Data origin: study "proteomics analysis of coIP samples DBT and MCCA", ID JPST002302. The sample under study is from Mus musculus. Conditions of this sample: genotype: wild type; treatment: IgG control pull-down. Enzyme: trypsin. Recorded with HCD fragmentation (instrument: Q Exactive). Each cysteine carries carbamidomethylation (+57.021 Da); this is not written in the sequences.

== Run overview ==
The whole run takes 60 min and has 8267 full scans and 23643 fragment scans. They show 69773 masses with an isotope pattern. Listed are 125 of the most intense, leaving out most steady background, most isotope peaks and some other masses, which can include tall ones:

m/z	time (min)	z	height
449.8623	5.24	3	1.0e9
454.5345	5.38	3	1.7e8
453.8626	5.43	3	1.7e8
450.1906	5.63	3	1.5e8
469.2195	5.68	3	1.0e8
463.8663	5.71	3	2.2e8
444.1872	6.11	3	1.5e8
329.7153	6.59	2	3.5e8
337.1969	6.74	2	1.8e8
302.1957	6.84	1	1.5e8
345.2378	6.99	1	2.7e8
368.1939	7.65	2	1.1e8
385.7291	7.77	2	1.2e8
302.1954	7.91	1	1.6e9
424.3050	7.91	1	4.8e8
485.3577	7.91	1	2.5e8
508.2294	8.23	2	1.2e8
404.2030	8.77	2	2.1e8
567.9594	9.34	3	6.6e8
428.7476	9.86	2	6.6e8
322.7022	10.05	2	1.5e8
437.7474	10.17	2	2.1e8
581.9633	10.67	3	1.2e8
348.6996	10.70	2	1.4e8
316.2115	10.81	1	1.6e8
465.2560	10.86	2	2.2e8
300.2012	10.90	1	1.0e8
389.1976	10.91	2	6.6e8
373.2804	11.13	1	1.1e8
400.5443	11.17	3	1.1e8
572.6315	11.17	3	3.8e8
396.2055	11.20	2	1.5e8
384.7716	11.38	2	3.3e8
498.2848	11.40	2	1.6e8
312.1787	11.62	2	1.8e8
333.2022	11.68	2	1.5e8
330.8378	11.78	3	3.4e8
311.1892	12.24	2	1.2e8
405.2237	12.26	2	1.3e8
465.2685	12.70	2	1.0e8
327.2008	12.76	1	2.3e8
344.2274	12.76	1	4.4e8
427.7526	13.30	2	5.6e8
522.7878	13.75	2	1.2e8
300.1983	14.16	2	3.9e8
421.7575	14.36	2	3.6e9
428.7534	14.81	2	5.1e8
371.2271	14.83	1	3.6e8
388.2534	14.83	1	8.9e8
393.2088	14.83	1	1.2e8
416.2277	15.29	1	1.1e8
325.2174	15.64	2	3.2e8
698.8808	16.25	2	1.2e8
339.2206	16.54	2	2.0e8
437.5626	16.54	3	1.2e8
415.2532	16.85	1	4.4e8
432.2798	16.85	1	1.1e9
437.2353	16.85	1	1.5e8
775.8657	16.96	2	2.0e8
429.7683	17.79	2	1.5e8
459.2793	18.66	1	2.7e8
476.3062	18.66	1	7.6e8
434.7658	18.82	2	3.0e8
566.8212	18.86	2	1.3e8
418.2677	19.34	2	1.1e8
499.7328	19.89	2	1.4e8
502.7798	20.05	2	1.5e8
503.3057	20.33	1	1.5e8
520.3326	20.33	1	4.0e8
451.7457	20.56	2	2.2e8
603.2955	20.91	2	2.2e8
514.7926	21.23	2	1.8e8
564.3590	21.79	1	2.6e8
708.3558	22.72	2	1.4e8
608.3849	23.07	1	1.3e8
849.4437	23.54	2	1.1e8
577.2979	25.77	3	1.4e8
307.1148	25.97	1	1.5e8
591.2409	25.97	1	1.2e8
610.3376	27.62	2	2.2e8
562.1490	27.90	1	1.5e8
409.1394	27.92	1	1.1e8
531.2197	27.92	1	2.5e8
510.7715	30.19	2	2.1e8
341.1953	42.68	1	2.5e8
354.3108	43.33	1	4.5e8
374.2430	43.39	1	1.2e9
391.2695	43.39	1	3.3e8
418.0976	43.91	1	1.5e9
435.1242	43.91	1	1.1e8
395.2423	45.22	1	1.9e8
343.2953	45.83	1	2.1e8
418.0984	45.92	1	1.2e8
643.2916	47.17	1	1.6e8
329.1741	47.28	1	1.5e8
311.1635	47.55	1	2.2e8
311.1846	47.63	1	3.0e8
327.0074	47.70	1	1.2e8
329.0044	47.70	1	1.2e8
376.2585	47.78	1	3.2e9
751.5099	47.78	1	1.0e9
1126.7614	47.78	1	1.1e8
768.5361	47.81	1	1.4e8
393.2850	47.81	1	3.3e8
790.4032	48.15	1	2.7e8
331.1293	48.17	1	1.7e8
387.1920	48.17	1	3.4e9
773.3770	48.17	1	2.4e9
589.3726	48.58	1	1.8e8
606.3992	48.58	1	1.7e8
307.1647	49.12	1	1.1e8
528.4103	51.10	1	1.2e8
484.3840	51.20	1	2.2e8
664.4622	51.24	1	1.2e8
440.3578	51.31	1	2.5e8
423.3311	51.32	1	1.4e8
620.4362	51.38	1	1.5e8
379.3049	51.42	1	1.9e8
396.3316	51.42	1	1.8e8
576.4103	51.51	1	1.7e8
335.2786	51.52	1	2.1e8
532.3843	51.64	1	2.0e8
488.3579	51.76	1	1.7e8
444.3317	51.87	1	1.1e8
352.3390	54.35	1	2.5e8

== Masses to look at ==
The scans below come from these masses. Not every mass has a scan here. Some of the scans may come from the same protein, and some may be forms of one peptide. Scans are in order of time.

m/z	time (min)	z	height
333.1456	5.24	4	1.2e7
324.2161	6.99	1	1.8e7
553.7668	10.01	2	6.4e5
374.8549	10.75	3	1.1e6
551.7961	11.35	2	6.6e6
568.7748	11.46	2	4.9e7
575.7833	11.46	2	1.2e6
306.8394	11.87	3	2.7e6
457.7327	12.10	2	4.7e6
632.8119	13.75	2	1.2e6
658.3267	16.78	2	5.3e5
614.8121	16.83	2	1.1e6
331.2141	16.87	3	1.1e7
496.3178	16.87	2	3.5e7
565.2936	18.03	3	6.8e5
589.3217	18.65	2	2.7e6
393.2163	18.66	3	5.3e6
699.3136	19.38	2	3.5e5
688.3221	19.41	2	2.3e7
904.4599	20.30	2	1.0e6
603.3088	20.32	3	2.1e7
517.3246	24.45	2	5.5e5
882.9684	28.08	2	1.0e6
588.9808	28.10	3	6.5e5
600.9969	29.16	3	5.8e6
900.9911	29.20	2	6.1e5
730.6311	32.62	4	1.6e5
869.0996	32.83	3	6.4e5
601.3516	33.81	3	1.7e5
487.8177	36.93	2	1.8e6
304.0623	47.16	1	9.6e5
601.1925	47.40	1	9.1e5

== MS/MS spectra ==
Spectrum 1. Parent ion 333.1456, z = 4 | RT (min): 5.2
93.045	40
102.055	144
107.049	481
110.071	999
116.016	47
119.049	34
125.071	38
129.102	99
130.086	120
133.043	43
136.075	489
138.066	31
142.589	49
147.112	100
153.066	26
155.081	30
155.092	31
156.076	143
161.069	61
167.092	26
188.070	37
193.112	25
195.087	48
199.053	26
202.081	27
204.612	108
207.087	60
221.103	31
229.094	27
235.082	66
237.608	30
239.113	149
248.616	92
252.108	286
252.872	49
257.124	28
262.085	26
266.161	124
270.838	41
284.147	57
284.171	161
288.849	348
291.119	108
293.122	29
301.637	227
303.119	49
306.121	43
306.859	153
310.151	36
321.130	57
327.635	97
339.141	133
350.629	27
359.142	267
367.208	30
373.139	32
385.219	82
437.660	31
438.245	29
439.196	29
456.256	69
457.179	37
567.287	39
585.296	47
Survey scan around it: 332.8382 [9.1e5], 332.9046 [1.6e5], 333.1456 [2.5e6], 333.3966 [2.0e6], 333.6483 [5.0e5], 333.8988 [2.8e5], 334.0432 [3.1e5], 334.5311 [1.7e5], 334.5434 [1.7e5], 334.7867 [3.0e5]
Assignment: HNS[Dehydrated]YTCEATHK
Chance of being right: 0.60
Alternative assignments: HNSYT[Dehydrated]CEATHK (0.25)
The site of the modification is ambiguous.
Protein: Igk protein (Igk, Q58EU8)
Fragment assignments under the best match:
102.055 → imm. E
110.071 → imm. H
129.102 → y(1)-H2O
130.086 → y(1)-NH3
133.043 → imm. C(cam)
136.075 → imm. Y
142.589 → y(2)^2
147.112 → y(1)
161.069 → b(3)^2
193.112 → y(3)^2
221.103 → TH-H2O internal
235.082 → b(2)-NH3
239.113 → TH internal
252.108 → b(2)
262.085 → TC internal
266.161 → y(2)-H2O
284.147 → y(5)-H2O^2
284.171 → y(2)
293.122 → b(5)^2
303.119 → b(3)-H2O
310.151 → ATH internal
321.130 → b(3)
367.208 → y(3)-H2O
373.139 → b(6)^2
385.219 → y(3)
437.660 → b(7)^2
438.245 → y(4)-H2O
456.256 → y(4)
567.287 → y(5)-H2O
585.296 → y(5)

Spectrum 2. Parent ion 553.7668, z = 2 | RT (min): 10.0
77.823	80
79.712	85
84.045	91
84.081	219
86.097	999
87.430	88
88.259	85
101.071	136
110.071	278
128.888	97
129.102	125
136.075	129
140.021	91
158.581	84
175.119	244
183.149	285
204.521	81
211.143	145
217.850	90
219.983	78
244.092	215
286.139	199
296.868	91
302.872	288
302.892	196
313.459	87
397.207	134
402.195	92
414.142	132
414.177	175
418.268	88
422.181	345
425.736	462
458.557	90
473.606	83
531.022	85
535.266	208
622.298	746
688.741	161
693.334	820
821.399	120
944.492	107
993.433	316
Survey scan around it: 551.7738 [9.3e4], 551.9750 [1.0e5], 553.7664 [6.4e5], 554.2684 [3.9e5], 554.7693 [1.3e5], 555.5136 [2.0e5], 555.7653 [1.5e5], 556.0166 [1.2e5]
Assignment: LGDQASISCR
Chance of being right: 0.99
Protein: a variant or close relative of Igk protein (Igk, Q58EU8)
Fragment assignments:
84.045 → imm. Q-NH3
86.097 → imm. L/I
101.071 → imm. Q
175.119 → y(1)
244.092 → DQ internal
286.139 → b(3)
402.195 → y(7)-H2O^2
422.181 → y(3)
535.266 → y(4)
622.298 → y(5)
693.334 → y(6)
821.399 → y(7)
993.433 → y(9)

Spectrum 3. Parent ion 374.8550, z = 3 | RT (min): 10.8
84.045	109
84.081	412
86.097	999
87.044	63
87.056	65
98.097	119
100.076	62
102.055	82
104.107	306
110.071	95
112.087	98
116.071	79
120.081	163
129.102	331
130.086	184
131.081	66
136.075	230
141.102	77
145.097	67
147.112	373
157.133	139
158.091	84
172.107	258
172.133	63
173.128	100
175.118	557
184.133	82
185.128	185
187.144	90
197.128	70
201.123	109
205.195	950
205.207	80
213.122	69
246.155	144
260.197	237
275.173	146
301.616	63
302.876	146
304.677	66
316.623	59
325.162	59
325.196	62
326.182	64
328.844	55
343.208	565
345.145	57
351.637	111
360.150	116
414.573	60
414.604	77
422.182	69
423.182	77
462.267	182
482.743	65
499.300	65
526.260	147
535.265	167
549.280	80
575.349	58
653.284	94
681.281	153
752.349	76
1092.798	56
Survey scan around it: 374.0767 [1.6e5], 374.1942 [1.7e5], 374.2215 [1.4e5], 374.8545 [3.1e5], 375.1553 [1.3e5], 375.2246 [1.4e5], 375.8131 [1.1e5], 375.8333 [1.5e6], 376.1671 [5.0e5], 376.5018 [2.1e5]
Assignment: ASNLESGVPAR, carrying a sodium ion in place of a proton (+21.982 Da) at an undetermined site
Chance of being right: 0.90
Protein: a variant or close relative of Igk protein (Igk, Q58EU8)
Fragment assignments:
86.097 → imm. L/I
87.056 → imm. N
112.087 → imm. R-NH3
131.081 → a(2)
158.091 → y(1)-NH3
172.107 → y(3)^2
175.118 → y(1)
246.155 → y(2)
325.196 → y(3)-H2O
326.182 → y(3)-NH3
343.208 → y(3)
482.743 → y(9)^2
499.300 → y(5)
526.260 → y(10)^2
653.284 → a(7)
681.281 → b(7)

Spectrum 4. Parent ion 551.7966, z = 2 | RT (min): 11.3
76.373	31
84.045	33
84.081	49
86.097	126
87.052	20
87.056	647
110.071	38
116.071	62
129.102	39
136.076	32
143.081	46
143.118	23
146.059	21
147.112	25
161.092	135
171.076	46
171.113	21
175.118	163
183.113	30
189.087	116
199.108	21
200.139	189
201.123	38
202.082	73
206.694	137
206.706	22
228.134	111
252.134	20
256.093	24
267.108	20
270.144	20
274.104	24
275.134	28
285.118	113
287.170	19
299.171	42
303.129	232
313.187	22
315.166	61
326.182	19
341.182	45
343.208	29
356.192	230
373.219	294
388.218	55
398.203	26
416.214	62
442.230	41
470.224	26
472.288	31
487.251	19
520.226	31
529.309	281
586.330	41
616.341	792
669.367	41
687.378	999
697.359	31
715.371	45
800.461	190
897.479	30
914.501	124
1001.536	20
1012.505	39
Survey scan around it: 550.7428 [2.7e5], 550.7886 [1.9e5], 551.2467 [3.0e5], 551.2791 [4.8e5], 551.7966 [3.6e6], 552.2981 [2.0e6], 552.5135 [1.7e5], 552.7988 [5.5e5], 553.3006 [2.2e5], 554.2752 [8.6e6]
Assignment: TSNLASGVPTR
Chance of being right: 0.99
Protein: a variant or close relative of Igk protein (Igk, Q58EU8)
Fragment assignments:
86.097 → imm. L/I
87.056 → imm. N
161.092 → a(2)
171.076 → b(2)-H2O
171.113 → PT-CO internal
175.118 → y(1)
189.087 → b(2)
199.108 → PT internal
200.139 → NL-CO internal
202.082 → SN internal
228.134 → NL internal
275.134 → a(3)
285.118 → b(3)-H2O
299.171 → NLA internal
303.129 → b(3)
315.166 → SNL internal
341.182 → SGVP internal
356.192 → y(3)-NH3
373.219 → y(3)
388.218 → a(4)
398.203 → b(4)-H2O
416.214 → b(4)
470.224 → b(5)-NH3
472.288 → y(4)
487.251 → b(5)
529.309 → y(5)
616.341 → y(6)
669.367 → y(7)-H2O
687.378 → y(7)
800.461 → y(8)
897.479 → y(9)-NH3
914.501 → y(9)
1001.536 → y(10)

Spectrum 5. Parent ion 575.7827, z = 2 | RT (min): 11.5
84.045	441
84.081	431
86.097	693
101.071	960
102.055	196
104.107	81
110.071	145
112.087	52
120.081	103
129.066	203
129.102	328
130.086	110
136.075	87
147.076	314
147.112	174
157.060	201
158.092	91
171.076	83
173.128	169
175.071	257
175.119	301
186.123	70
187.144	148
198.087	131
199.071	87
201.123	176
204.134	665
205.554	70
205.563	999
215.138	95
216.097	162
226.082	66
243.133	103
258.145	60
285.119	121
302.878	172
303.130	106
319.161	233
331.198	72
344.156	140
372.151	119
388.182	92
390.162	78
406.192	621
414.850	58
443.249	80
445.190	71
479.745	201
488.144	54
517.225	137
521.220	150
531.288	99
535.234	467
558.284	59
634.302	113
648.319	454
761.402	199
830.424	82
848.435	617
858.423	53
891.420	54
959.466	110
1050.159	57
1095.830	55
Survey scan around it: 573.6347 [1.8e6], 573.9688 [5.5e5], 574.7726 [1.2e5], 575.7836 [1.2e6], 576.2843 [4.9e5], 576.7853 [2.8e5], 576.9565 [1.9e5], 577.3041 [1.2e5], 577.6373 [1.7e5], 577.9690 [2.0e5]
Assignment: unknown

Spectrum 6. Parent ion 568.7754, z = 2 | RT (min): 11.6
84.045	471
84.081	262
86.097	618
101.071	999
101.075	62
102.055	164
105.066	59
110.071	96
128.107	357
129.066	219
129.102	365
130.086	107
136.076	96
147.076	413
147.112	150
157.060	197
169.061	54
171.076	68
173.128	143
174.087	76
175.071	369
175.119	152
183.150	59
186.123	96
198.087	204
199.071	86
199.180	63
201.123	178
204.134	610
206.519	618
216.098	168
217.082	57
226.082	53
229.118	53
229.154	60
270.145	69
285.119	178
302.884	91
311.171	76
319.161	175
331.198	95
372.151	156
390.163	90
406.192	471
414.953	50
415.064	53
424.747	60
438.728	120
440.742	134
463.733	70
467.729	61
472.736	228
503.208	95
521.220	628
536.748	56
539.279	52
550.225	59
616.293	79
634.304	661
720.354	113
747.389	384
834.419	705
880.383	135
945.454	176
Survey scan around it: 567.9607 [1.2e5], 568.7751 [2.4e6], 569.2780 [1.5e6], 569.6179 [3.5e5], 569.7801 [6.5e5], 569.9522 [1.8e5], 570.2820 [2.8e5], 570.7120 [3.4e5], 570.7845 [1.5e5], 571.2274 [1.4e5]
Assignment: SSQSLLDSDGK
Chance of being right: 0.99
Protein: a variant or close relative of Igk protein (Igk, Q58EU8)
Fragment assignments:
84.045 → imm. Q-NH3
84.081 → imm. K-NH3
86.097 → imm. L/I
101.071 → imm. Q
129.102 → y(1)-H2O
130.086 → y(1)-NH3
147.076 → a(2)
147.112 → y(1)
157.060 → b(2)-H2O
173.128 → SL-CO internal
175.071 → b(2)
186.123 → y(2)-H2O
198.087 → SQ-H2O internal
201.123 → SL internal
204.134 → y(2)
216.098 → SQ internal
229.118 → LD internal
285.119 → b(3)-H2O
319.161 → y(3)
372.151 → b(4)-H2O
390.163 → b(4)
406.192 → y(4)
472.736 → y(9)-H2O^2
503.208 → y(5)-H2O
521.220 → y(5)
616.293 → y(6)-H2O
634.304 → y(6)
747.389 → y(7)
834.419 → y(8)
945.454 → y(9)-NH3

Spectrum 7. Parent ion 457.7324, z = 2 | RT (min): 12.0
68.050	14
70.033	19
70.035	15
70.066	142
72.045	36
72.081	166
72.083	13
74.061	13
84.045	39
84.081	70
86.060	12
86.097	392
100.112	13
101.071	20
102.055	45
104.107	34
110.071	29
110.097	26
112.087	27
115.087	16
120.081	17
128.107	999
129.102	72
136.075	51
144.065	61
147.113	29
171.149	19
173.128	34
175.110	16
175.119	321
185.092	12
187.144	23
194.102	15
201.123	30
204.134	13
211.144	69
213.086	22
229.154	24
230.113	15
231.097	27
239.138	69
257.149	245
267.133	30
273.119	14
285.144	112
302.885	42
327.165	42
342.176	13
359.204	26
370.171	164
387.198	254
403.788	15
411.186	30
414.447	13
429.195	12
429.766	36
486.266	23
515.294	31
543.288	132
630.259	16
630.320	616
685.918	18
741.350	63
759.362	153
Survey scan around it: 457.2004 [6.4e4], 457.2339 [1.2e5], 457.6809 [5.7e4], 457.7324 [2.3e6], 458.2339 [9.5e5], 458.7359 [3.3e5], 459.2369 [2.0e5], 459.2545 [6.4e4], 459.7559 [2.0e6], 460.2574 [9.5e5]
Assignment: [Acetyl]-LESGVPDR
Chance of being right: 0.90
Protein: Igk protein (Igk, Q58EU8)
Fragment assignments:
70.066 → imm. P
72.081 → imm. V
84.045 → imm. E-H2O
86.097 → imm. L/I
102.055 → imm. E
112.087 → imm. R-NH3
128.107 → a(1)
175.119 → y(1)
185.092 → PD-CO internal
213.086 → PD internal
257.149 → a(2)
267.133 → b(2)-H2O
273.119 → y(2)-NH3
285.144 → b(2)
370.171 → y(3)-NH3
387.198 → y(3)
411.186 → b(4)-H2O
429.195 → b(4)
486.266 → y(4)
543.288 → y(5)
630.320 → y(6)
741.350 → y(7)-H2O
759.362 → y(7)

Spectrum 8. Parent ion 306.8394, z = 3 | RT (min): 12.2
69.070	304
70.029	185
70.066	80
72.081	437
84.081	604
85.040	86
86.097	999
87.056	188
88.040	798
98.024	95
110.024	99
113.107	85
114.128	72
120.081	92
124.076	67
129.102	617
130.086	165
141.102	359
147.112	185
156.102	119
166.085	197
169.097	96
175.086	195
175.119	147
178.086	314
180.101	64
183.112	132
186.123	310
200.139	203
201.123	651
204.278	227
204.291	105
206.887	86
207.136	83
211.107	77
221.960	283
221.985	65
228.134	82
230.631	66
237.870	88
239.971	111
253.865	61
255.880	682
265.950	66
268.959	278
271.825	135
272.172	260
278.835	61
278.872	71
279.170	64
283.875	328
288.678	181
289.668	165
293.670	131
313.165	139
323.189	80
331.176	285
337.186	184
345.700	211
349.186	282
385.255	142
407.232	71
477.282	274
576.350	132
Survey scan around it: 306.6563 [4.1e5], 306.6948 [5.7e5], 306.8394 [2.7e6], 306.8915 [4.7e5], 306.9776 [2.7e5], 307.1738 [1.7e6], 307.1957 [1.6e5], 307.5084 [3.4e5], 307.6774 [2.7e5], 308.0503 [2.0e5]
Assignment: DINVKW[Oxidation]K
Chance of being right: 0.90
Protein: Igk protein (Igk, Q58EU8)
Fragment assignments:
72.081 → imm. V
84.081 → imm. K-NH3
86.097 → imm. L/I
87.056 → imm. N
88.040 → a(1)
129.102 → y(1)-H2O
130.086 → y(1)-NH3
147.112 → y(1)
201.123 → a(2)
211.107 → b(2)-H2O
230.631 → y(3)-NH3^2
288.678 → y(4)^2
331.176 → y(2)-H2O
337.186 → y(5)-NH3^2
345.700 → y(5)^2
349.186 → y(2)
477.282 → y(3)
576.350 → y(4)

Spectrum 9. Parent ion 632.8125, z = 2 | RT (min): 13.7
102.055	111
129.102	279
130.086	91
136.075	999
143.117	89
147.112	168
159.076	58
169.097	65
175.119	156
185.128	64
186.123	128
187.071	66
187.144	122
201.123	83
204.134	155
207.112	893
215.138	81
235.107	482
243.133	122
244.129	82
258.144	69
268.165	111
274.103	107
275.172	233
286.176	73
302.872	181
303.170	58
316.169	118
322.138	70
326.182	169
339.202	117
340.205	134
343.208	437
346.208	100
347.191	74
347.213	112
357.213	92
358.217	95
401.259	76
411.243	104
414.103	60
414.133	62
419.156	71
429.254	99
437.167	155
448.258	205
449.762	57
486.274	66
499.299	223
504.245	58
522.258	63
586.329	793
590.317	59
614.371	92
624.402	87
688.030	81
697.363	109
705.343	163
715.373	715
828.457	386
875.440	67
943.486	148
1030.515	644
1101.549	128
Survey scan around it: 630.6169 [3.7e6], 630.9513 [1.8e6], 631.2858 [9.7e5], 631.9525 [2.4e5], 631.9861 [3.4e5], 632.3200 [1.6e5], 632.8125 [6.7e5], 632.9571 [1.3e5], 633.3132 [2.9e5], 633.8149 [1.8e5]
Against scan 3, the neutral mass is about 142.07 Da heavier. The peaks in common include that scan's y(1), y(3) and y(5).
Assignment: YASN[Deamidated]LESGVPAR
Chance of being right: 0.99
Protein: a variant or close relative of Igk protein (Igk, Q58EU8)
Fragment assignments:
102.055 → imm. E
136.075 → imm. Y
159.076 → AS internal
169.097 → PA internal
175.119 → y(1)
207.112 → a(2)
215.138 → LE-CO internal
235.107 → b(2)
243.133 → LE internal
244.129 → SGV internal
268.165 → VPA internal
274.103 → ASN[Deamidated] internal
322.138 → b(3)
326.182 → y(3)-NH3
343.208 → y(3)
419.156 → b(4)-H2O
437.167 → b(4)
499.299 → y(5)
586.329 → y(6)
697.363 → y(7)-H2O
715.373 → y(7)
828.457 → y(8)
943.486 → y(9)
1030.515 → y(10)
1101.549 → y(11)

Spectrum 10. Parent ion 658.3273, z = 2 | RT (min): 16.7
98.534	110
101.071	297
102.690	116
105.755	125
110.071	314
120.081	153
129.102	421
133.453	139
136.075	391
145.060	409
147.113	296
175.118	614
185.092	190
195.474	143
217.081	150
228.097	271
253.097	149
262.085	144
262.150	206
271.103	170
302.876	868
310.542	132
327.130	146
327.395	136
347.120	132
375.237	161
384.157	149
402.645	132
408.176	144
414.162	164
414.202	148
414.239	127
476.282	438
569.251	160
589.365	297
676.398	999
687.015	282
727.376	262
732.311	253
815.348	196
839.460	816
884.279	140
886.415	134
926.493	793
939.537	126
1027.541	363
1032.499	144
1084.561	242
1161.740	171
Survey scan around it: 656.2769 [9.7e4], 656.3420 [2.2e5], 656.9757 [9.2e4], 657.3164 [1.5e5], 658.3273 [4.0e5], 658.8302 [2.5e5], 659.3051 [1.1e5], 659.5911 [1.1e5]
Assignment: SGSGTSYSLTISR
Chance of being right: 0.99
Protein: a variant or close relative of Igk protein (Igk, Q58EU8)
Fragment assignments:
136.075 → imm. Y
145.060 → b(2)
175.118 → y(1)
262.150 → y(2)
271.103 → b(4)-H2O
375.237 → y(3)
476.282 → y(4)
589.365 → y(5)
676.398 → y(6)
839.460 → y(7)
926.493 → y(8)
1027.541 → y(9)
1084.561 → y(10)

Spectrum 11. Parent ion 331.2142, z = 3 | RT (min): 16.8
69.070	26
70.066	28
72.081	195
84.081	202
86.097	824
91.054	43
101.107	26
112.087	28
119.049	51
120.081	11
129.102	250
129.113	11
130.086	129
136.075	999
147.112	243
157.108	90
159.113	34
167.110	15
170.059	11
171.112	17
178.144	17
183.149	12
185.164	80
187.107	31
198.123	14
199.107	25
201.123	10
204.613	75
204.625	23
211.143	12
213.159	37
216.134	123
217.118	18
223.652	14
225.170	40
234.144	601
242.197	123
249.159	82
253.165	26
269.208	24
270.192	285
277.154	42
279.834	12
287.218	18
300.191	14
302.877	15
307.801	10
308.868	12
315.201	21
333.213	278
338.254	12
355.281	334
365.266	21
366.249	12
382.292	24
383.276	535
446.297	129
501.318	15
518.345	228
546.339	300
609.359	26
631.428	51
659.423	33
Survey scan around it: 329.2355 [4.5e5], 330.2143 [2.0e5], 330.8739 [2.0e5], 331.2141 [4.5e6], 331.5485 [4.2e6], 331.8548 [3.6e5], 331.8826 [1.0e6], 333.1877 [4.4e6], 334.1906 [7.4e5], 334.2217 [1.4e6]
Assignment: RLIYLVSK
Chance of being right: 0.99
Protein: a variant or close relative of Igk protein (Igk, Q58EU8)
Fragment assignments:
72.081 → imm. V
84.081 → imm. K-NH3
86.097 → imm. L/I
101.107 → imm. K
112.087 → imm. R-NH3
129.102 → y(1)-H2O
129.113 → a(1)
130.086 → y(1)-NH3
136.075 → imm. Y
147.112 → y(1)
159.113 → VS-CO internal
167.110 → y(3)^2
185.164 → LV-CO internal
187.107 → VS internal
213.159 → LV internal
216.134 → y(2)-H2O
217.118 → y(2)-NH3
223.652 → y(4)^2
234.144 → y(2)
242.197 → a(2)
249.159 → IY-CO internal
253.165 → b(2)-NH3
270.192 → b(2)
277.154 → IY internal
300.191 → LVS internal
315.201 → y(3)-H2O
333.213 → y(3)
355.281 → a(3)
365.266 → b(3)-H2O
366.249 → b(3)-NH3
383.276 → b(3)
446.297 → y(4)
518.345 → a(4)
546.339 → b(4)
609.359 → y(5)
631.428 → a(5)
659.423 → b(5)

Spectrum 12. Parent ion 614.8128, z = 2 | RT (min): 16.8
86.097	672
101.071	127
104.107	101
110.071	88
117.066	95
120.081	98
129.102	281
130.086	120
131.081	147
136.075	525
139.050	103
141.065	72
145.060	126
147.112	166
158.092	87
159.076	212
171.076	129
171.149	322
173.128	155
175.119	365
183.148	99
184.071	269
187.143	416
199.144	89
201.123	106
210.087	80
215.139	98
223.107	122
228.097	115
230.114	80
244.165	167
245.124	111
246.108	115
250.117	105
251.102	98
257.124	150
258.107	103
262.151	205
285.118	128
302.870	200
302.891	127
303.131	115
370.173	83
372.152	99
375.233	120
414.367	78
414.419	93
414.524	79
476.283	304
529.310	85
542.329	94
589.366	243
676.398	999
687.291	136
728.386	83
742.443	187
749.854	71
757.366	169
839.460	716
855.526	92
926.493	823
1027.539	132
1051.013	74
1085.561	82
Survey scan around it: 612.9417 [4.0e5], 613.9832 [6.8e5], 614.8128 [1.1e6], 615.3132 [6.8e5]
Compared with scan 10, the neutral mass is about 87.03 Da lighter. Shared peaks include that scan's y(2), y(3), y(4), y(5), y(6), y(7), y(8) and y(9).
Assignment: GSGTSYSLTISR
Chance of being right: 0.99
Protein: a variant or close relative of Igk protein (Igk, Q58EU8)
Fragment assignments:
86.097 → imm. L/I
117.066 → a(2)
131.081 → GT-CO internal
136.075 → imm. Y
141.065 → GT-H2O internal
145.060 → b(2)
158.092 → y(1)-NH3
159.076 → GT internal
173.128 → SL-CO internal
175.119 → y(1)
184.071 → b(3)-H2O
187.143 → LT-CO internal
201.123 → SL internal
215.139 → LT internal
223.107 → SY-CO internal
228.097 → SGT-H2O internal
245.124 → y(2)-NH3
246.108 → SGT internal
251.102 → SY internal
262.151 → y(2)
285.118 → b(4)-H2O
303.131 → b(4)
372.152 → b(5)-H2O
375.233 → y(3)
476.283 → y(4)
589.366 → y(5)
676.398 → y(6)
839.460 → y(7)
926.493 → y(8)
1027.539 → y(9)

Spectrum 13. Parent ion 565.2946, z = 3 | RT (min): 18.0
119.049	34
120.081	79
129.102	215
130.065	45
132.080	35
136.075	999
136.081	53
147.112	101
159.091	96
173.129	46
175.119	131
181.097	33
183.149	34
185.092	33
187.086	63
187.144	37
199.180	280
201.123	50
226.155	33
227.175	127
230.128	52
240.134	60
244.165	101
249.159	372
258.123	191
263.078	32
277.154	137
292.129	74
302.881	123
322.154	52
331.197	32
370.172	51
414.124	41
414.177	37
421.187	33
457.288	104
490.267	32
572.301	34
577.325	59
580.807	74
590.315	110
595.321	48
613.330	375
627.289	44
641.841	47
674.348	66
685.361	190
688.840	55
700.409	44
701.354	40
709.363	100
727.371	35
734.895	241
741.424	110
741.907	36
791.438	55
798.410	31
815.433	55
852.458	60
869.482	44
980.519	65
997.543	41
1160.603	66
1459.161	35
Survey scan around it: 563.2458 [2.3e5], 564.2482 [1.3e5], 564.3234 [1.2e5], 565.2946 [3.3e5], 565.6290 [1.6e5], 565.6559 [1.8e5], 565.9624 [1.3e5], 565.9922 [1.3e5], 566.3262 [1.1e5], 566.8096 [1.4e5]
Assignment: YLAWYQQKPGQSPK
Chance of being right: 0.99
Protein: a variant or close relative of Igk protein (Igk, Q58EU8)
Fragment assignments:
129.102 → y(1)-H2O
136.075 → imm. Y
147.112 → y(1)
159.091 → imm. W
185.092 → SP internal
226.155 → y(2)-H2O
230.128 → y(4)^2
244.165 → y(2)
249.159 → a(2)
258.123 → AW internal
277.154 → b(2)
292.129 → YQ internal
331.197 → y(3)
370.172 → PGQS internal
421.187 → AWY internal
490.267 → y(9)-H2O^2
580.807 → y(10)^2
595.321 → y(6)-H2O
613.330 → y(6)
709.363 → y(12)^2
741.424 → y(7)
852.458 → y(8)-NH3
869.482 → y(8)
980.519 → y(9)-NH3
997.543 → y(9)
1160.603 → y(10)

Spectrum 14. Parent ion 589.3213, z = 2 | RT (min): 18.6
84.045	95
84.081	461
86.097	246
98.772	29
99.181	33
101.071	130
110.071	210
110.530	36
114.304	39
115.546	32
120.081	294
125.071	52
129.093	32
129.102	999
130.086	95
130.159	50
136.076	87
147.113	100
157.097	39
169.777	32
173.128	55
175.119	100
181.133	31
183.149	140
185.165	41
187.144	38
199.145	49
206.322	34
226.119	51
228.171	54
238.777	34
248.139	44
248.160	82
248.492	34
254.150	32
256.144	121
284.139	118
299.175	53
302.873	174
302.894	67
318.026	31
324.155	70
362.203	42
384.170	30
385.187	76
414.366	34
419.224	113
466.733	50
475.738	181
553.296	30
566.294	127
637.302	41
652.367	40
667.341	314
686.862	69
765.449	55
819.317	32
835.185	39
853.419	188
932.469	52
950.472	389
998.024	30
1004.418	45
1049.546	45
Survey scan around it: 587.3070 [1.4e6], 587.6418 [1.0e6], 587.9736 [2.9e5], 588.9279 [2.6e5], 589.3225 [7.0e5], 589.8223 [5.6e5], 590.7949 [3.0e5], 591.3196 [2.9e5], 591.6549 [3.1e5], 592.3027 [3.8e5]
Assignment: KVPWTFGGGTK
Chance of being right: 0.99
Protein: a variant or close relative of Igk protein (Igk, Q58EU8)
Fragment assignments:
84.081 → imm. K-NH3
120.081 → imm. F
129.102 → y(1)-H2O
130.086 → y(1)-NH3
147.113 → y(1)
228.171 → b(2)
248.160 → y(2)
362.203 → y(4)
385.187 → PWT internal
419.224 → y(5)
466.733 → y(9)-H2O^2
475.738 → y(9)^2
566.294 → y(6)
667.341 → y(7)
853.419 → y(8)
932.469 → y(9)-H2O
950.472 → y(9)
1049.546 → y(10)

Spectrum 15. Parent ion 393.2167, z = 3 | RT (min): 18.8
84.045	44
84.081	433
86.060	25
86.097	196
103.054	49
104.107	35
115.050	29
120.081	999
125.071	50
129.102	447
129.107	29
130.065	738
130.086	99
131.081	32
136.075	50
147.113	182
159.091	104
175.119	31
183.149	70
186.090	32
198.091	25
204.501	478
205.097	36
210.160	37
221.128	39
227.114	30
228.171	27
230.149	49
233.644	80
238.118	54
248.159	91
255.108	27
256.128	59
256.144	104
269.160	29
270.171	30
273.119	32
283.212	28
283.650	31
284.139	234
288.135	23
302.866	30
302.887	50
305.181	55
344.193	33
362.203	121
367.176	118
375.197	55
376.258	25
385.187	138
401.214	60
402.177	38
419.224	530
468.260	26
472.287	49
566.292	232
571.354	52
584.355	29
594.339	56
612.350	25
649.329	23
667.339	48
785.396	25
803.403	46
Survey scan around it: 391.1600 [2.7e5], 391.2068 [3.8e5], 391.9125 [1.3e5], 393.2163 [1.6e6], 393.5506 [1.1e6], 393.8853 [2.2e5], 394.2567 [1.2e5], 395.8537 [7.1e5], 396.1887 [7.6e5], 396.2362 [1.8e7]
Same neutral mass as scan 14, at another charge and at about the same time. The peaks in common include that scan's b(2), y(1), y(2), y(4), y(5), y(6) and y(7).
Assignment: KVPWTFGGGTK
Chance of being right: 0.99
Protein: a variant or close relative of Igk protein (Igk, Q58EU8)
Fragment assignments:
84.081 → imm. K-NH3
120.081 → imm. F
129.102 → y(1)-H2O
130.086 → y(1)-NH3
147.113 → y(1)
159.091 → imm. W
210.160 → b(2)-H2O
228.171 → b(2)
230.149 → y(2)-H2O
248.159 → y(2)
273.119 → GGGT internal
283.650 → y(6)^2
305.181 → y(3)
344.193 → y(4)-H2O
362.203 → y(4)
367.176 → PWT-H2O internal
385.187 → PWT internal
401.214 → y(5)-H2O
419.224 → y(5)
566.292 → y(6)
584.355 → a(5)
594.339 → b(5)-H2O
612.350 → b(5)
649.329 → y(7)-H2O
667.339 → y(7)

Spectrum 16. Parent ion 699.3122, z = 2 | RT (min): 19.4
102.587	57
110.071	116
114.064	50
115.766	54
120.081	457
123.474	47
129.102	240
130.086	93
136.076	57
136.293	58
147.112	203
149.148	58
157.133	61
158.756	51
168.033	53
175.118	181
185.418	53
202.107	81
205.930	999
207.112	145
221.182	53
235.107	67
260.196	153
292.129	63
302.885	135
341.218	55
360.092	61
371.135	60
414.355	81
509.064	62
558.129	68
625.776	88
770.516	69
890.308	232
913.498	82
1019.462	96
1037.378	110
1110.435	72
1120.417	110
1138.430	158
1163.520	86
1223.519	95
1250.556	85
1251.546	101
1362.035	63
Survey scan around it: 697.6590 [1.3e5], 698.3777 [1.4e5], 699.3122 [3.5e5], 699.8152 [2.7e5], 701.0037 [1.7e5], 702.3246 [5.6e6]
Assignment: FSGSGSETDFTLK, carrying a sodium ion in place of a proton (+21.982 Da) at an undetermined site
Chance of being right: 0.90
Protein: a variant or close relative of Igk protein (Igk, Q58EU8)
Fragment assignments:
120.081 → imm. F
129.102 → y(1)-H2O
130.086 → y(1)-NH3
147.112 → y(1)
207.112 → a(2)
235.107 → b(2)
260.196 → y(2)
292.129 → b(3)
625.776 → y(12)^2
890.308 → b(9)
1019.462 → y(9)
1037.378 → b(10)
1110.435 → a(11)
1120.417 → b(11)-H2O
1138.430 → b(11)
1163.520 → y(11)
1250.556 → y(12)

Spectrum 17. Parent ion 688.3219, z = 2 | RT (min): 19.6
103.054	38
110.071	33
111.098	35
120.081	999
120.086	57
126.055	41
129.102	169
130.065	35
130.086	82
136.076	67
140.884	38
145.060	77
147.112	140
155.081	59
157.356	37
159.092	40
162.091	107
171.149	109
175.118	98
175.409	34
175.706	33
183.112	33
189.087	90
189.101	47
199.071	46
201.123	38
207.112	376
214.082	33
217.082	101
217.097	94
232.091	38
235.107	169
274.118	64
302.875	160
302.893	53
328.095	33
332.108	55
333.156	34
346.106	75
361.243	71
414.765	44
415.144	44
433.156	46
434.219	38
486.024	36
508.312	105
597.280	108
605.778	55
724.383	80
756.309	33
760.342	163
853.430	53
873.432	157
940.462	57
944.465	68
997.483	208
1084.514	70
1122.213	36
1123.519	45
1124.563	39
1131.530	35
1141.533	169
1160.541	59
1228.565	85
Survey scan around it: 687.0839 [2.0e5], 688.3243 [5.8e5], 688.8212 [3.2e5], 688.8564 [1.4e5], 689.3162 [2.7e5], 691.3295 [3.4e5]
Compared with scan 16, the neutral mass is about 21.98 Da lighter. The peaks in common include that scan's b(2) and y(1). Moved by the same mass: that scan's y(9) to 997.483, y(11) to 1141.533, y(12) to 1228.565.
Assignment: FSGSGSETDFTLK
Chance of being right: 0.99
Protein: a variant or close relative of Igk protein (Igk, Q58EU8)
Fragment assignments:
120.081 → imm. F
129.102 → y(1)-H2O
130.086 → y(1)-NH3
145.060 → SG internal
147.112 → y(1)
189.087 → SE-CO internal
199.071 → SE-H2O internal
207.112 → a(2)
214.082 → SGS-H2O internal
217.082 → SE internal
217.097 → b(2)-H2O
232.091 → SGS internal
235.107 → b(2)
274.118 → b(3)-H2O
361.243 → y(3)
433.156 → SETD internal
508.312 → y(4)
605.778 → y(12)-H2O^2
724.383 → y(6)
853.430 → y(7)
940.462 → y(8)
997.483 → y(9)
1084.514 → y(10)
1123.519 → y(11)-H2O
1141.533 → y(11)
1228.565 → y(12)

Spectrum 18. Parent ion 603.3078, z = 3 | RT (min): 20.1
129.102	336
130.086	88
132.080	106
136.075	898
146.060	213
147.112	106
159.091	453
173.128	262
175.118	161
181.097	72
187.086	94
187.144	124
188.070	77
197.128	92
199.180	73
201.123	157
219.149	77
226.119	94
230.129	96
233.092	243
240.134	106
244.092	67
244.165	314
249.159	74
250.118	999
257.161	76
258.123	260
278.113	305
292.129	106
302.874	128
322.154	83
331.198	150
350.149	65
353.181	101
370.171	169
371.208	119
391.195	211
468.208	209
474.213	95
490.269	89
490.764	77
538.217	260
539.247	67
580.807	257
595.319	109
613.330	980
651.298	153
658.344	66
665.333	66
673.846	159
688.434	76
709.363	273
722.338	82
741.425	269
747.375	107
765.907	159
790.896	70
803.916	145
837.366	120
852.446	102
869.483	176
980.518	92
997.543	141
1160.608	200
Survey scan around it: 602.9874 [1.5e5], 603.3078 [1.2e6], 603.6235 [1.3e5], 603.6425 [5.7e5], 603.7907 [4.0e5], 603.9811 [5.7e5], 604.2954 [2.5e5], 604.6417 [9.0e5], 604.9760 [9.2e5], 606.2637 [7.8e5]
Against scan 13, the neutral mass is about 114.04 Da heavier. Shared peaks include that scan's y(4)^2, y(6), y(7), y(8), y(9), y(10), y(10)^2 and y(12)^2. Moved by the same mass: scan 13's b(2) to 391.195 (b(3) here).
Assignment: NYLAWYQQKPGQSPK
Chance of being right: 0.99
Protein: a variant or close relative of Igk protein (Igk, Q58EU8)
Fragment assignments:
129.102 → y(1)-H2O
130.086 → y(1)-NH3
136.075 → imm. Y
147.112 → y(1)
159.091 → imm. W
230.129 → y(4)^2
244.165 → y(2)
250.118 → a(2)
257.161 → QK internal
258.123 → AW internal
278.113 → b(2)
292.129 → YQ internal
322.154 → WY-CO internal
331.198 → y(3)
350.149 → WY internal
370.171 → PGQS internal
371.208 → LAW internal
391.195 → b(3)
490.269 → y(9)-H2O^2
490.764 → y(9)-NH3^2
580.807 → y(10)^2
595.319 → y(6)-H2O
613.330 → y(6)
665.333 → y(11)-NH3^2
673.846 → y(11)^2
709.363 → y(12)^2
741.425 → y(7)
765.907 → y(13)^2
869.483 → y(8)
980.518 → y(9)-NH3
997.543 → y(9)
1160.608 → y(10)

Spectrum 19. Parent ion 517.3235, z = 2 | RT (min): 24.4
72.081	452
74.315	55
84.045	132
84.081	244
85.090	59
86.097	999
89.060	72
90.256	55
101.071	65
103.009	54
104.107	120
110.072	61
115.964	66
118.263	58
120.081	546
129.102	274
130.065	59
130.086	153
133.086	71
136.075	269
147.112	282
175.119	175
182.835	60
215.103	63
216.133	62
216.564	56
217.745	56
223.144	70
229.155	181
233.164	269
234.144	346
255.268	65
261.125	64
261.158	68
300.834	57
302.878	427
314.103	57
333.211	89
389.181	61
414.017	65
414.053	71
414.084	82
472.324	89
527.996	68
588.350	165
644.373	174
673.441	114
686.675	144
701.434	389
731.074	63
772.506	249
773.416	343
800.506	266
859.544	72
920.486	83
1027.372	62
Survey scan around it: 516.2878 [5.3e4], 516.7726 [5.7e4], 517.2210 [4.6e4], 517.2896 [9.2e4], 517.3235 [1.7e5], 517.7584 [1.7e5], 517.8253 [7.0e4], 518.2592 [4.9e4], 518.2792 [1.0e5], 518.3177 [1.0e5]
Relative to scan 11, this peptide measures about 42.01 Da heavier. The peaks in common include scan 11's y(1), y(2) and y(3). Moved by the same mass: that scan's b(4) to 588.350, b(5) to 701.434.
Assignment: [Acetyl]-RLIYLVSK
Chance of being right: 0.75
Alternative assignments: something unlisted (0.25)
Protein: a variant or close relative of Igk protein (Igk, Q58EU8), if the peptide is right
Fragment assignments:
72.081 → imm. V
84.081 → imm. K-NH3
86.097 → imm. L/I
129.102 → y(1)-H2O
130.086 → y(1)-NH3
136.075 → imm. Y
147.112 → y(1)
216.133 → y(2)-H2O
234.144 → y(2)
333.211 → y(3)
588.350 → b(4)
673.441 → a(5)
701.434 → b(5)
772.506 → a(6)
800.506 → b(6)

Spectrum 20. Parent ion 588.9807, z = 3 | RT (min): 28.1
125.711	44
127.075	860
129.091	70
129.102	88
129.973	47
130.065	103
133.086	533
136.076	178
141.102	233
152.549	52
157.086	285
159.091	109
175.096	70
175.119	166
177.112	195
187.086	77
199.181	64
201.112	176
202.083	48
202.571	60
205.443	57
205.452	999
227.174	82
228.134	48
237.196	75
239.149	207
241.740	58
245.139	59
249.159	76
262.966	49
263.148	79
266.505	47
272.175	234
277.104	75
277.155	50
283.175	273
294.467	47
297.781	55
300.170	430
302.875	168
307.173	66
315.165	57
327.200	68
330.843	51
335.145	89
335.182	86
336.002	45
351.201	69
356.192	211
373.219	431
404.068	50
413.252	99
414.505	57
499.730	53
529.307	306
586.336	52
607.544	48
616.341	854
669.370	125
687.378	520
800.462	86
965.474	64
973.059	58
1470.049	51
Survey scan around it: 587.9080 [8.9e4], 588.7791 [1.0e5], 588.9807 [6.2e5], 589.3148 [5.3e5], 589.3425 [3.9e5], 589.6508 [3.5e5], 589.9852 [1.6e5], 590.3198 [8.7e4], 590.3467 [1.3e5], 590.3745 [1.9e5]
Relative to scan 4, this peptide measures about 662.34 Da heavier. Shared peaks include that scan's y(1), y(3), y(5), y(6), y(7) and y(8). Shifted by that mass: scan 4's b(3) to 965.474 (b(8) here).
Assignment: LWIYSTSNLASGVPTR
Chance of being right: 0.99
Protein: a variant or close relative of Igk protein (Igk, Q58EU8)
Fragment assignments:
136.076 → imm. Y
159.091 → imm. W
175.119 → y(1)
228.134 → y(4)-NH3^2
272.175 → a(2)
300.170 → b(2)
315.165 → SNL internal
356.192 → y(3)-NH3
373.219 → y(3)
413.252 → b(3)
529.307 → y(5)
616.341 → y(6)
669.370 → y(7)-H2O
687.378 → y(7)
800.462 → y(8)
965.474 → b(8)

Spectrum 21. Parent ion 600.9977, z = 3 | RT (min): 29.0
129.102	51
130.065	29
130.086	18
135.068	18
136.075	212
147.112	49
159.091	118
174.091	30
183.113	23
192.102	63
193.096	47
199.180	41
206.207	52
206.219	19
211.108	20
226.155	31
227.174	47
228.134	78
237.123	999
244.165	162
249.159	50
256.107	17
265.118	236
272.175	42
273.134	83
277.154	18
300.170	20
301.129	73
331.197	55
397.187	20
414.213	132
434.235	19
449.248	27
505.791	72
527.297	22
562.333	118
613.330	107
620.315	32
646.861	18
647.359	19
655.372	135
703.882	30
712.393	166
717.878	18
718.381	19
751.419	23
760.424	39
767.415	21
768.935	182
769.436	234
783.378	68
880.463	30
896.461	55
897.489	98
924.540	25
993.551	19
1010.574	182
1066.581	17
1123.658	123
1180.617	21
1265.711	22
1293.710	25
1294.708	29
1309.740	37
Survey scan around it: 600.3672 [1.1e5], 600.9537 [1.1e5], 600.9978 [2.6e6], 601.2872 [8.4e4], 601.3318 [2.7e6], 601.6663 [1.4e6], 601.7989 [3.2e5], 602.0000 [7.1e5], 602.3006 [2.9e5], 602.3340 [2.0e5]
Assignment: TYLNWLLQRPGQSPK
Chance of being right: 0.99
Protein: Igk protein (Igk, Q58EU8)
Fragment assignments:
129.102 → y(1)-H2O
130.086 → y(1)-NH3
136.075 → imm. Y
147.112 → y(1)
159.091 → imm. W
199.180 → LL-CO internal
226.155 → y(2)-H2O
227.174 → LL internal
228.134 → LN internal
237.123 → a(2)
244.165 → y(2)
249.159 → YL-CO internal
265.118 → b(2)
272.175 → WL-CO internal
273.134 → NW-CO internal
277.154 → YL internal
300.170 → WL internal
301.129 → NW internal
331.197 → y(3)
414.213 → LNW internal
449.248 → y(8)^2
505.791 → y(9)^2
527.297 → LNWL internal
562.333 → y(10)^2
613.330 → y(6)
646.861 → y(11)-NH3^2
647.359 → y(11)-NH3^2 M+1
655.372 → y(11)^2
703.882 → y(12)-NH3^2
712.393 → y(12)^2
751.419 → y(7)-H2O
760.424 → y(13)-NH3^2
768.935 → y(13)^2
769.436 → y(7)
880.463 → y(8)-NH3
897.489 → y(8)
993.551 → y(9)-NH3
1010.574 → y(9)
1123.658 → y(10)
1309.740 → y(11)

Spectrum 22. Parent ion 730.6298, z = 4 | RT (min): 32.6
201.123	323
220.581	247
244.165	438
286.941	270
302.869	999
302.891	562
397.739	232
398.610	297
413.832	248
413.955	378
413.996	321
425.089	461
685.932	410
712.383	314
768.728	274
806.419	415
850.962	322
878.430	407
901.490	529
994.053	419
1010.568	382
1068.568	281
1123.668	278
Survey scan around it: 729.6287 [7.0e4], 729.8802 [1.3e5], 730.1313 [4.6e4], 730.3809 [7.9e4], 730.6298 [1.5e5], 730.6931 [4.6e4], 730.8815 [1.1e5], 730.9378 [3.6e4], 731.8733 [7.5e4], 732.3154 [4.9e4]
Relative to scan 21, this peptide measures about 1118.52 Da heavier. Recurring here: that scan's y(2), y(9) and y(10).
Assignment: SSQSLLDSDGKTYLN[Deamidated]WLLQRPGQSPK
Chance of being right: 0.60
Alternative assignments: SSQSLLDSDGKTYLNWLLQRPGQSPK as its M+1 isotope (0.15); something unlisted (0.25)
The 1 Da shift has two readings: isotope or deamidation.
Protein: a variant or close relative of Igk protein (Igk, Q58EU8), if the peptide is right
Fragment assignments under the best match:
244.165 → y(2)
768.728 → y(20)^3
806.419 → y(21)^3
850.962 → y(14)^2
901.490 → y(15)^2
994.053 → y(17)^2
1010.568 → y(9)
1123.668 → y(10)

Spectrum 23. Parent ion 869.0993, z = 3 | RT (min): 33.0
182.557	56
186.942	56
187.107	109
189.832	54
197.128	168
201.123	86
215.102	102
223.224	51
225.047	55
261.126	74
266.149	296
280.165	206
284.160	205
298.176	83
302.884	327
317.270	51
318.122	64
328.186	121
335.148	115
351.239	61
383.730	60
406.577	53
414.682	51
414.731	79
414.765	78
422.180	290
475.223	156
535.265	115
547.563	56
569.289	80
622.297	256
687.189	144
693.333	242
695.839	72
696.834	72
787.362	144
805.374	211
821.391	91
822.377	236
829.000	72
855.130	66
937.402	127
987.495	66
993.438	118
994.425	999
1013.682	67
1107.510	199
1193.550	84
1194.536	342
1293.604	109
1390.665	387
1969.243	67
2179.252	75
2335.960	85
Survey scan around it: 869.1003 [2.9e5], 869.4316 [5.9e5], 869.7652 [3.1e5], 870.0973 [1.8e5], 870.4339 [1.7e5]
Compared with scan 2, this peptide measures about 1498.76 Da heavier. Recurring here: that scan's y(3), y(4), y(5) and y(6).
Assignment: DVLM[Oxidation]TQTPLSLPVSLGDQ[Deamidated]ASISCR
Chance of being right: 0.98
Protein: a variant or close relative of Igk protein (Igk, Q58EU8)
Fragment assignments:
187.107 → a(2)
197.128 → PV internal
201.123 → LS internal
215.102 → b(2)
261.126 → LM[Oxidation] internal
266.149 → PVS-H2O internal
280.165 → PLS-H2O internal
284.160 → PVS internal
298.176 → PLS internal
318.122 → y(2)-NH3
328.186 → b(3)
335.148 → y(2)
422.180 → y(3)
475.223 → b(4)
535.265 → y(4)
569.289 → PVSLGD internal
622.297 → y(5)
693.333 → y(6)
695.839 → y(13)^2
787.362 → b(7)-H2O
805.374 → b(7)
822.377 → y(7)
937.402 → y(8)
994.425 → y(9)
1107.510 → y(10)
1194.536 → y(11)
1293.604 → y(12)
1390.665 → y(13)

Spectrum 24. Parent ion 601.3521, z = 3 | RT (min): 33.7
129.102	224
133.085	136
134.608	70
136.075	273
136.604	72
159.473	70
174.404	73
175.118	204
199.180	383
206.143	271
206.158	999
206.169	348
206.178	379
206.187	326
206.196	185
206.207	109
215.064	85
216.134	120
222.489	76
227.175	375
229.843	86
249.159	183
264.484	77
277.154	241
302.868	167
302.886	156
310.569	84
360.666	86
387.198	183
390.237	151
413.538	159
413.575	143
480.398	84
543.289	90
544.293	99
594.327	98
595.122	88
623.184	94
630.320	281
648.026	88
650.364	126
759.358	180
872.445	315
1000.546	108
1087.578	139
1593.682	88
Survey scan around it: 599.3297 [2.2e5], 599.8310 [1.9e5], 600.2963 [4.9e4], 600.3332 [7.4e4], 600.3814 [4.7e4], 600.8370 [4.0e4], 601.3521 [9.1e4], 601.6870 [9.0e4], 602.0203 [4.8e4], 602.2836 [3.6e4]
Against scan 7, the neutral mass is about 887.58 Da heavier. The peaks in common include scan 7's y(1), y(3), y(5), y(6) and y(7).
Assignment: LLIYLVSKLESGVPDR
Chance of being right: 0.99
Protein: Igk protein (Igk, Q58EU8)
Fragment assignments:
136.075 → imm. Y
175.118 → y(1)
199.180 → a(2)
227.175 → b(2)
387.198 → y(3)
390.237 → LIY internal
543.289 → y(5)
544.293 → y(10)^2
630.320 → y(6)
650.364 → y(12)^2
759.358 → y(7)
872.445 → y(8)
1000.546 → y(9)
1087.578 → y(10)

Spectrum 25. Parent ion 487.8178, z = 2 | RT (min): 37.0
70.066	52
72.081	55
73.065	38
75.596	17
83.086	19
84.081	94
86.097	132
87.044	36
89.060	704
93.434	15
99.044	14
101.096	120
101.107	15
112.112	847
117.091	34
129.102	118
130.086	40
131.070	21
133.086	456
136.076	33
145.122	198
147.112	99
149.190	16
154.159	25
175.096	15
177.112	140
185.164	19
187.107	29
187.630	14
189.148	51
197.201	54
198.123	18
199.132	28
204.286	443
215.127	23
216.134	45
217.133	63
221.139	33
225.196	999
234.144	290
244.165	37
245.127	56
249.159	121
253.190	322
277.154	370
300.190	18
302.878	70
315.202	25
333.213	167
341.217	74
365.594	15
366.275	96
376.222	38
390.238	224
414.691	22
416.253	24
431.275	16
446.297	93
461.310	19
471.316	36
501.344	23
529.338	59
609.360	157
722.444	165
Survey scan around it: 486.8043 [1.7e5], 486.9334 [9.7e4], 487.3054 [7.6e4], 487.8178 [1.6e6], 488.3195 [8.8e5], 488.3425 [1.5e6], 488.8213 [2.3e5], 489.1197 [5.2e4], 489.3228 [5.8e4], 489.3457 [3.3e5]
Assignment: [Delta:H(2)C(2)]-LLIYLVSK
Chance of being right: 0.85
Alternative assignments: something unlisted (0.15)
Protein: Igk protein (Igk, Q58EU8)
Fragment assignments:
72.081 → imm. V
84.081 → imm. K-NH3
86.097 → imm. L/I
101.107 → imm. K
112.112 → a(1)
129.102 → y(1)-H2O
130.086 → y(1)-NH3
136.076 → imm. Y
147.112 → y(1)
187.107 → VS internal
216.134 → y(2)-H2O
225.196 → a(2)
234.144 → y(2)
249.159 → IY-CO internal
253.190 → b(2)
277.154 → IY internal
300.190 → LVS internal
315.202 → y(3)-H2O
333.213 → y(3)
366.275 → b(3)
376.222 → YLV internal
390.238 → LIY internal
446.297 → y(4)
501.344 → a(4)
529.338 → b(4)
609.360 → y(5)
722.444 → y(6)

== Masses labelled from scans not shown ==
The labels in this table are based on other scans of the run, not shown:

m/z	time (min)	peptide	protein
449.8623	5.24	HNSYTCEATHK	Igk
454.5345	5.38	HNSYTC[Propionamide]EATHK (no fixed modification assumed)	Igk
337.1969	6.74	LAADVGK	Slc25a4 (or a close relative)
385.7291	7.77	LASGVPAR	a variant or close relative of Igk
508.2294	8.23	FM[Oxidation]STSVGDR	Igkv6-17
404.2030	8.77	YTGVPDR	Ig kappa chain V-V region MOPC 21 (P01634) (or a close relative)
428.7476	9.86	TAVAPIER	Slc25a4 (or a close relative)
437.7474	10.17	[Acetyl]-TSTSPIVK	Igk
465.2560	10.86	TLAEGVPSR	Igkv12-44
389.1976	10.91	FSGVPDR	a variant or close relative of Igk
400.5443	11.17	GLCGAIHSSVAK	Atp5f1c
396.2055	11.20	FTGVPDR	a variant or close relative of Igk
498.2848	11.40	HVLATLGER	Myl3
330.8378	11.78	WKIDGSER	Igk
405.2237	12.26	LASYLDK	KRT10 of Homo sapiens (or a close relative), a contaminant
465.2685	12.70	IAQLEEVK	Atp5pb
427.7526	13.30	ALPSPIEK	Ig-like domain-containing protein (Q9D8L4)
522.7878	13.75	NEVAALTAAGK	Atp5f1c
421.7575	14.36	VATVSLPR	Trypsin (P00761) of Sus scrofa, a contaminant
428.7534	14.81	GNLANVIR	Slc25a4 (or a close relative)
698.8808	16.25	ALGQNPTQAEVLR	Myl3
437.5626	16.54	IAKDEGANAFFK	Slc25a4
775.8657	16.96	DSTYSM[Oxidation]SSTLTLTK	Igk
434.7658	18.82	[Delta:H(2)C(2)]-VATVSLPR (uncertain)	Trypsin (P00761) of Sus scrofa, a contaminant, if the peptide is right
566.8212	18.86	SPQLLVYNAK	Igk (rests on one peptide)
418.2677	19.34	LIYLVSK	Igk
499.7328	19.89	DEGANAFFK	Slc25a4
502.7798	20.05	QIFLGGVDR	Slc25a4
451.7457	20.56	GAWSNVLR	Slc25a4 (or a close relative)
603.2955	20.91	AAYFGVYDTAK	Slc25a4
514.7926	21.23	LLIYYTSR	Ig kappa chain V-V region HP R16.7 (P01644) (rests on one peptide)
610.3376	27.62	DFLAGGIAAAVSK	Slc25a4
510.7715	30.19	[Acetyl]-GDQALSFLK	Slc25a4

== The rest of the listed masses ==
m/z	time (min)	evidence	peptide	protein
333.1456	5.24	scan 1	HNS[Dehydrated]YTCEATHK (site uncertain)	Igk
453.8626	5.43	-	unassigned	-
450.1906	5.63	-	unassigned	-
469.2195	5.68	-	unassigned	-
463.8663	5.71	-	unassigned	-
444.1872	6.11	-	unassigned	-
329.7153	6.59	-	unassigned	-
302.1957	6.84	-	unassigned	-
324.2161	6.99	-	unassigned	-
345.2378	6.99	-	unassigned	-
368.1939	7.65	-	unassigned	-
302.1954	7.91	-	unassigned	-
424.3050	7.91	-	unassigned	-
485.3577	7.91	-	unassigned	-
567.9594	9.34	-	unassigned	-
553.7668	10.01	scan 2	LGDQASISCR	a variant or close relative of Igk
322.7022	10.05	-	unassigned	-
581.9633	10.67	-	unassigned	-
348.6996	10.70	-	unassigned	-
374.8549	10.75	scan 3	ASNLESGVPAR with a sodium ion in place of a proton (+21.982 Da); the site is not settled	a variant or close relative of Igk
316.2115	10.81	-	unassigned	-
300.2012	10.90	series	likely a PEG-type polymer or detergent, in a series with steps of C2H4O	-
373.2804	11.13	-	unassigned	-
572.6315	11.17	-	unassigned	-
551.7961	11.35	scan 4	TSNLASGVPTR	a variant or close relative of Igk
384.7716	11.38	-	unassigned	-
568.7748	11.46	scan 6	SSQSLLDSDGK	a variant or close relative of Igk
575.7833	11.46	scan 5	unassigned	-
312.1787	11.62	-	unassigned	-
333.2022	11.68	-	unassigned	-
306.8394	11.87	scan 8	DINVKW[Oxidation]K	Igk
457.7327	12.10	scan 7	[Acetyl]-LESGVPDR	Igk
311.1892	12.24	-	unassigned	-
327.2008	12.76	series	likely a PEG-type polymer or detergent, in a series with steps of C2H4O	-
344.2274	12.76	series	likely a PEG-type polymer or detergent, in a series with steps of C2H4O	-
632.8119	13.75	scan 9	YASN[Deamidated]LESGVPAR	a variant or close relative of Igk
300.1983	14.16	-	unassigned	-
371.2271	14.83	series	likely a PEG-type polymer or detergent, in a series with steps of C2H4O	-
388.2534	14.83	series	likely a PEG-type polymer or detergent, in a series with steps of C2H4O	-
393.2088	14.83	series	likely a PEG-type polymer or detergent, in a series with steps of C2H4O	-
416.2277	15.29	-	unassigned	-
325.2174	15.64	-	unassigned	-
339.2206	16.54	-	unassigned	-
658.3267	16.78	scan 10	SGSGTSYSLTISR	a variant or close relative of Igk
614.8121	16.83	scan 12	GSGTSYSLTISR	a variant or close relative of Igk
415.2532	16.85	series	likely a PEG-type polymer or detergent, in a series with steps of C2H4O	-
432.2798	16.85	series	likely a PEG-type polymer or detergent, in a series with steps of C2H4O	-
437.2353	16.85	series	likely a PEG-type polymer or detergent, in a series with steps of C2H4O	-
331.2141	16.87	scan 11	RLIYLVSK	a variant or close relative of Igk
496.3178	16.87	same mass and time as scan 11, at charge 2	RLIYLVSK	a variant or close relative of Igk
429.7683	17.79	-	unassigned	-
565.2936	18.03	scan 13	YLAWYQQKPGQSPK	a variant or close relative of Igk
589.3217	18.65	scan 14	KVPWTFGGGTK	a variant or close relative of Igk
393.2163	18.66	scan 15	KVPWTFGGGTK	a variant or close relative of Igk
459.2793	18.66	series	likely a PEG-type polymer or detergent, in a series with steps of C2H4O	-
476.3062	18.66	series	likely a PEG-type polymer or detergent, in a series with steps of C2H4O	-
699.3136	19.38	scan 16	FSGSGSETDFTLK with a sodium ion in place of a proton (+21.982 Da) (unlocalised)	a variant or close relative of Igk
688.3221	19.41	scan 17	FSGSGSETDFTLK	a variant or close relative of Igk
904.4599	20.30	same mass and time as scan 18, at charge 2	NYLAWYQQKPGQSPK	a variant or close relative of Igk
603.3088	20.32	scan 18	NYLAWYQQKPGQSPK	a variant or close relative of Igk
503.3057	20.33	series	likely a PEG-type polymer or detergent, in a series with steps of C2H4O	-
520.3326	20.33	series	likely a PEG-type polymer or detergent, in a series with steps of C2H4O	-
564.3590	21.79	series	likely a PEG-type polymer or detergent, in a series with steps of C2H4O	-
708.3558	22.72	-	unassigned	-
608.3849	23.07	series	likely a PEG-type polymer or detergent, in a series with steps of C2H4O	-
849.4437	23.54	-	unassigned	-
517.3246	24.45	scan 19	[Acetyl]-RLIYLVSK (uncertain)	a variant or close relative of Igk, if the peptide is right
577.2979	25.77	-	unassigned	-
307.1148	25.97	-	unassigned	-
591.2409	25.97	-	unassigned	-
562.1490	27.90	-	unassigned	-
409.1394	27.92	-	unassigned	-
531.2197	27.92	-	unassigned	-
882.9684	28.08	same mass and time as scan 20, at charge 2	LWIYSTSNLASGVPTR	a variant or close relative of Igk
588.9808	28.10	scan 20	LWIYSTSNLASGVPTR	a variant or close relative of Igk
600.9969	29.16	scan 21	TYLNWLLQRPGQSPK	Igk
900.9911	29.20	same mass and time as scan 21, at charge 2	TYLNWLLQRPGQSPK	Igk
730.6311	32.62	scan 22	SSQSLLDSDGKTYLN[Deamidated]WLLQRPGQSPK (uncertain)	a variant or close relative of Igk, if the peptide is right
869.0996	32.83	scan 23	DVLM[Oxidation]TQTPLSLPVSLGDQ[Deamidated]ASISCR	a variant or close relative of Igk
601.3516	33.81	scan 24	LLIYLVSKLESGVPDR	Igk
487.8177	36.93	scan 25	[Delta:H(2)C(2)]-LLIYLVSK	Igk
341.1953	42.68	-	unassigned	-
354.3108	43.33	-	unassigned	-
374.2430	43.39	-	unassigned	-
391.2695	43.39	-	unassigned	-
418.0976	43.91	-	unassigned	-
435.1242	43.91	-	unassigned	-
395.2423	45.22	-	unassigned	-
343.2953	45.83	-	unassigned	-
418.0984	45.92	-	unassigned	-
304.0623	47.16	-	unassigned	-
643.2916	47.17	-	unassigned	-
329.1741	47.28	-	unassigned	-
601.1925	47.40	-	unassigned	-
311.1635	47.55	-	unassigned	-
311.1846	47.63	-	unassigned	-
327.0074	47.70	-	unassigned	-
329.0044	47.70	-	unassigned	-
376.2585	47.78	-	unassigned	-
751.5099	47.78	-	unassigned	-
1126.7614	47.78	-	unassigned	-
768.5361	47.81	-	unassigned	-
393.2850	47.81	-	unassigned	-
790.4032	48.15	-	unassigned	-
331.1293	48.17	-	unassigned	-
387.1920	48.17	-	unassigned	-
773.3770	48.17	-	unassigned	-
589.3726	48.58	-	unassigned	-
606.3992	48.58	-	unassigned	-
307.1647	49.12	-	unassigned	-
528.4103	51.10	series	likely a PEG-type polymer or detergent, in a series with steps of C2H4O	-
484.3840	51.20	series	likely a PEG-type polymer or detergent, in a series with steps of C2H4O	-
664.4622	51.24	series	likely a PEG-type polymer or detergent, in a series with steps of C2H4O	-
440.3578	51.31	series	likely a PEG-type polymer or detergent, in a series with steps of C2H4O	-
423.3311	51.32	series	likely a PEG-type polymer or detergent, in a series with steps of C2H4O	-
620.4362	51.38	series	likely a PEG-type polymer or detergent, in a series with steps of C2H4O	-
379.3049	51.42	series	likely a PEG-type polymer or detergent, in a series with steps of C2H4O	-
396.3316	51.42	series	likely a PEG-type polymer or detergent, in a series with steps of C2H4O	-
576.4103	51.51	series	likely a PEG-type polymer or detergent, in a series with steps of C2H4O	-
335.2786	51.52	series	likely a PEG-type polymer or detergent, in a series with steps of C2H4O	-
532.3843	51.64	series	likely a PEG-type polymer or detergent, in a series with steps of C2H4O	-
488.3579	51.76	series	likely a PEG-type polymer or detergent, in a series with steps of C2H4O	-
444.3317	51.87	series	likely a PEG-type polymer or detergent, in a series with steps of C2H4O	-
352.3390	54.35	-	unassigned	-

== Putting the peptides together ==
- Scans 1, 2, 3, 4, 6, 7, 8, 9, 10, 11, 12, 13, 14, 15, 16, 17, 18, 20, 21, 23, 24 and 25: 20 peptides of Igk protein (Igk, Q58EU8) or of its close relatives. Scans 19 and 22 may belong here too.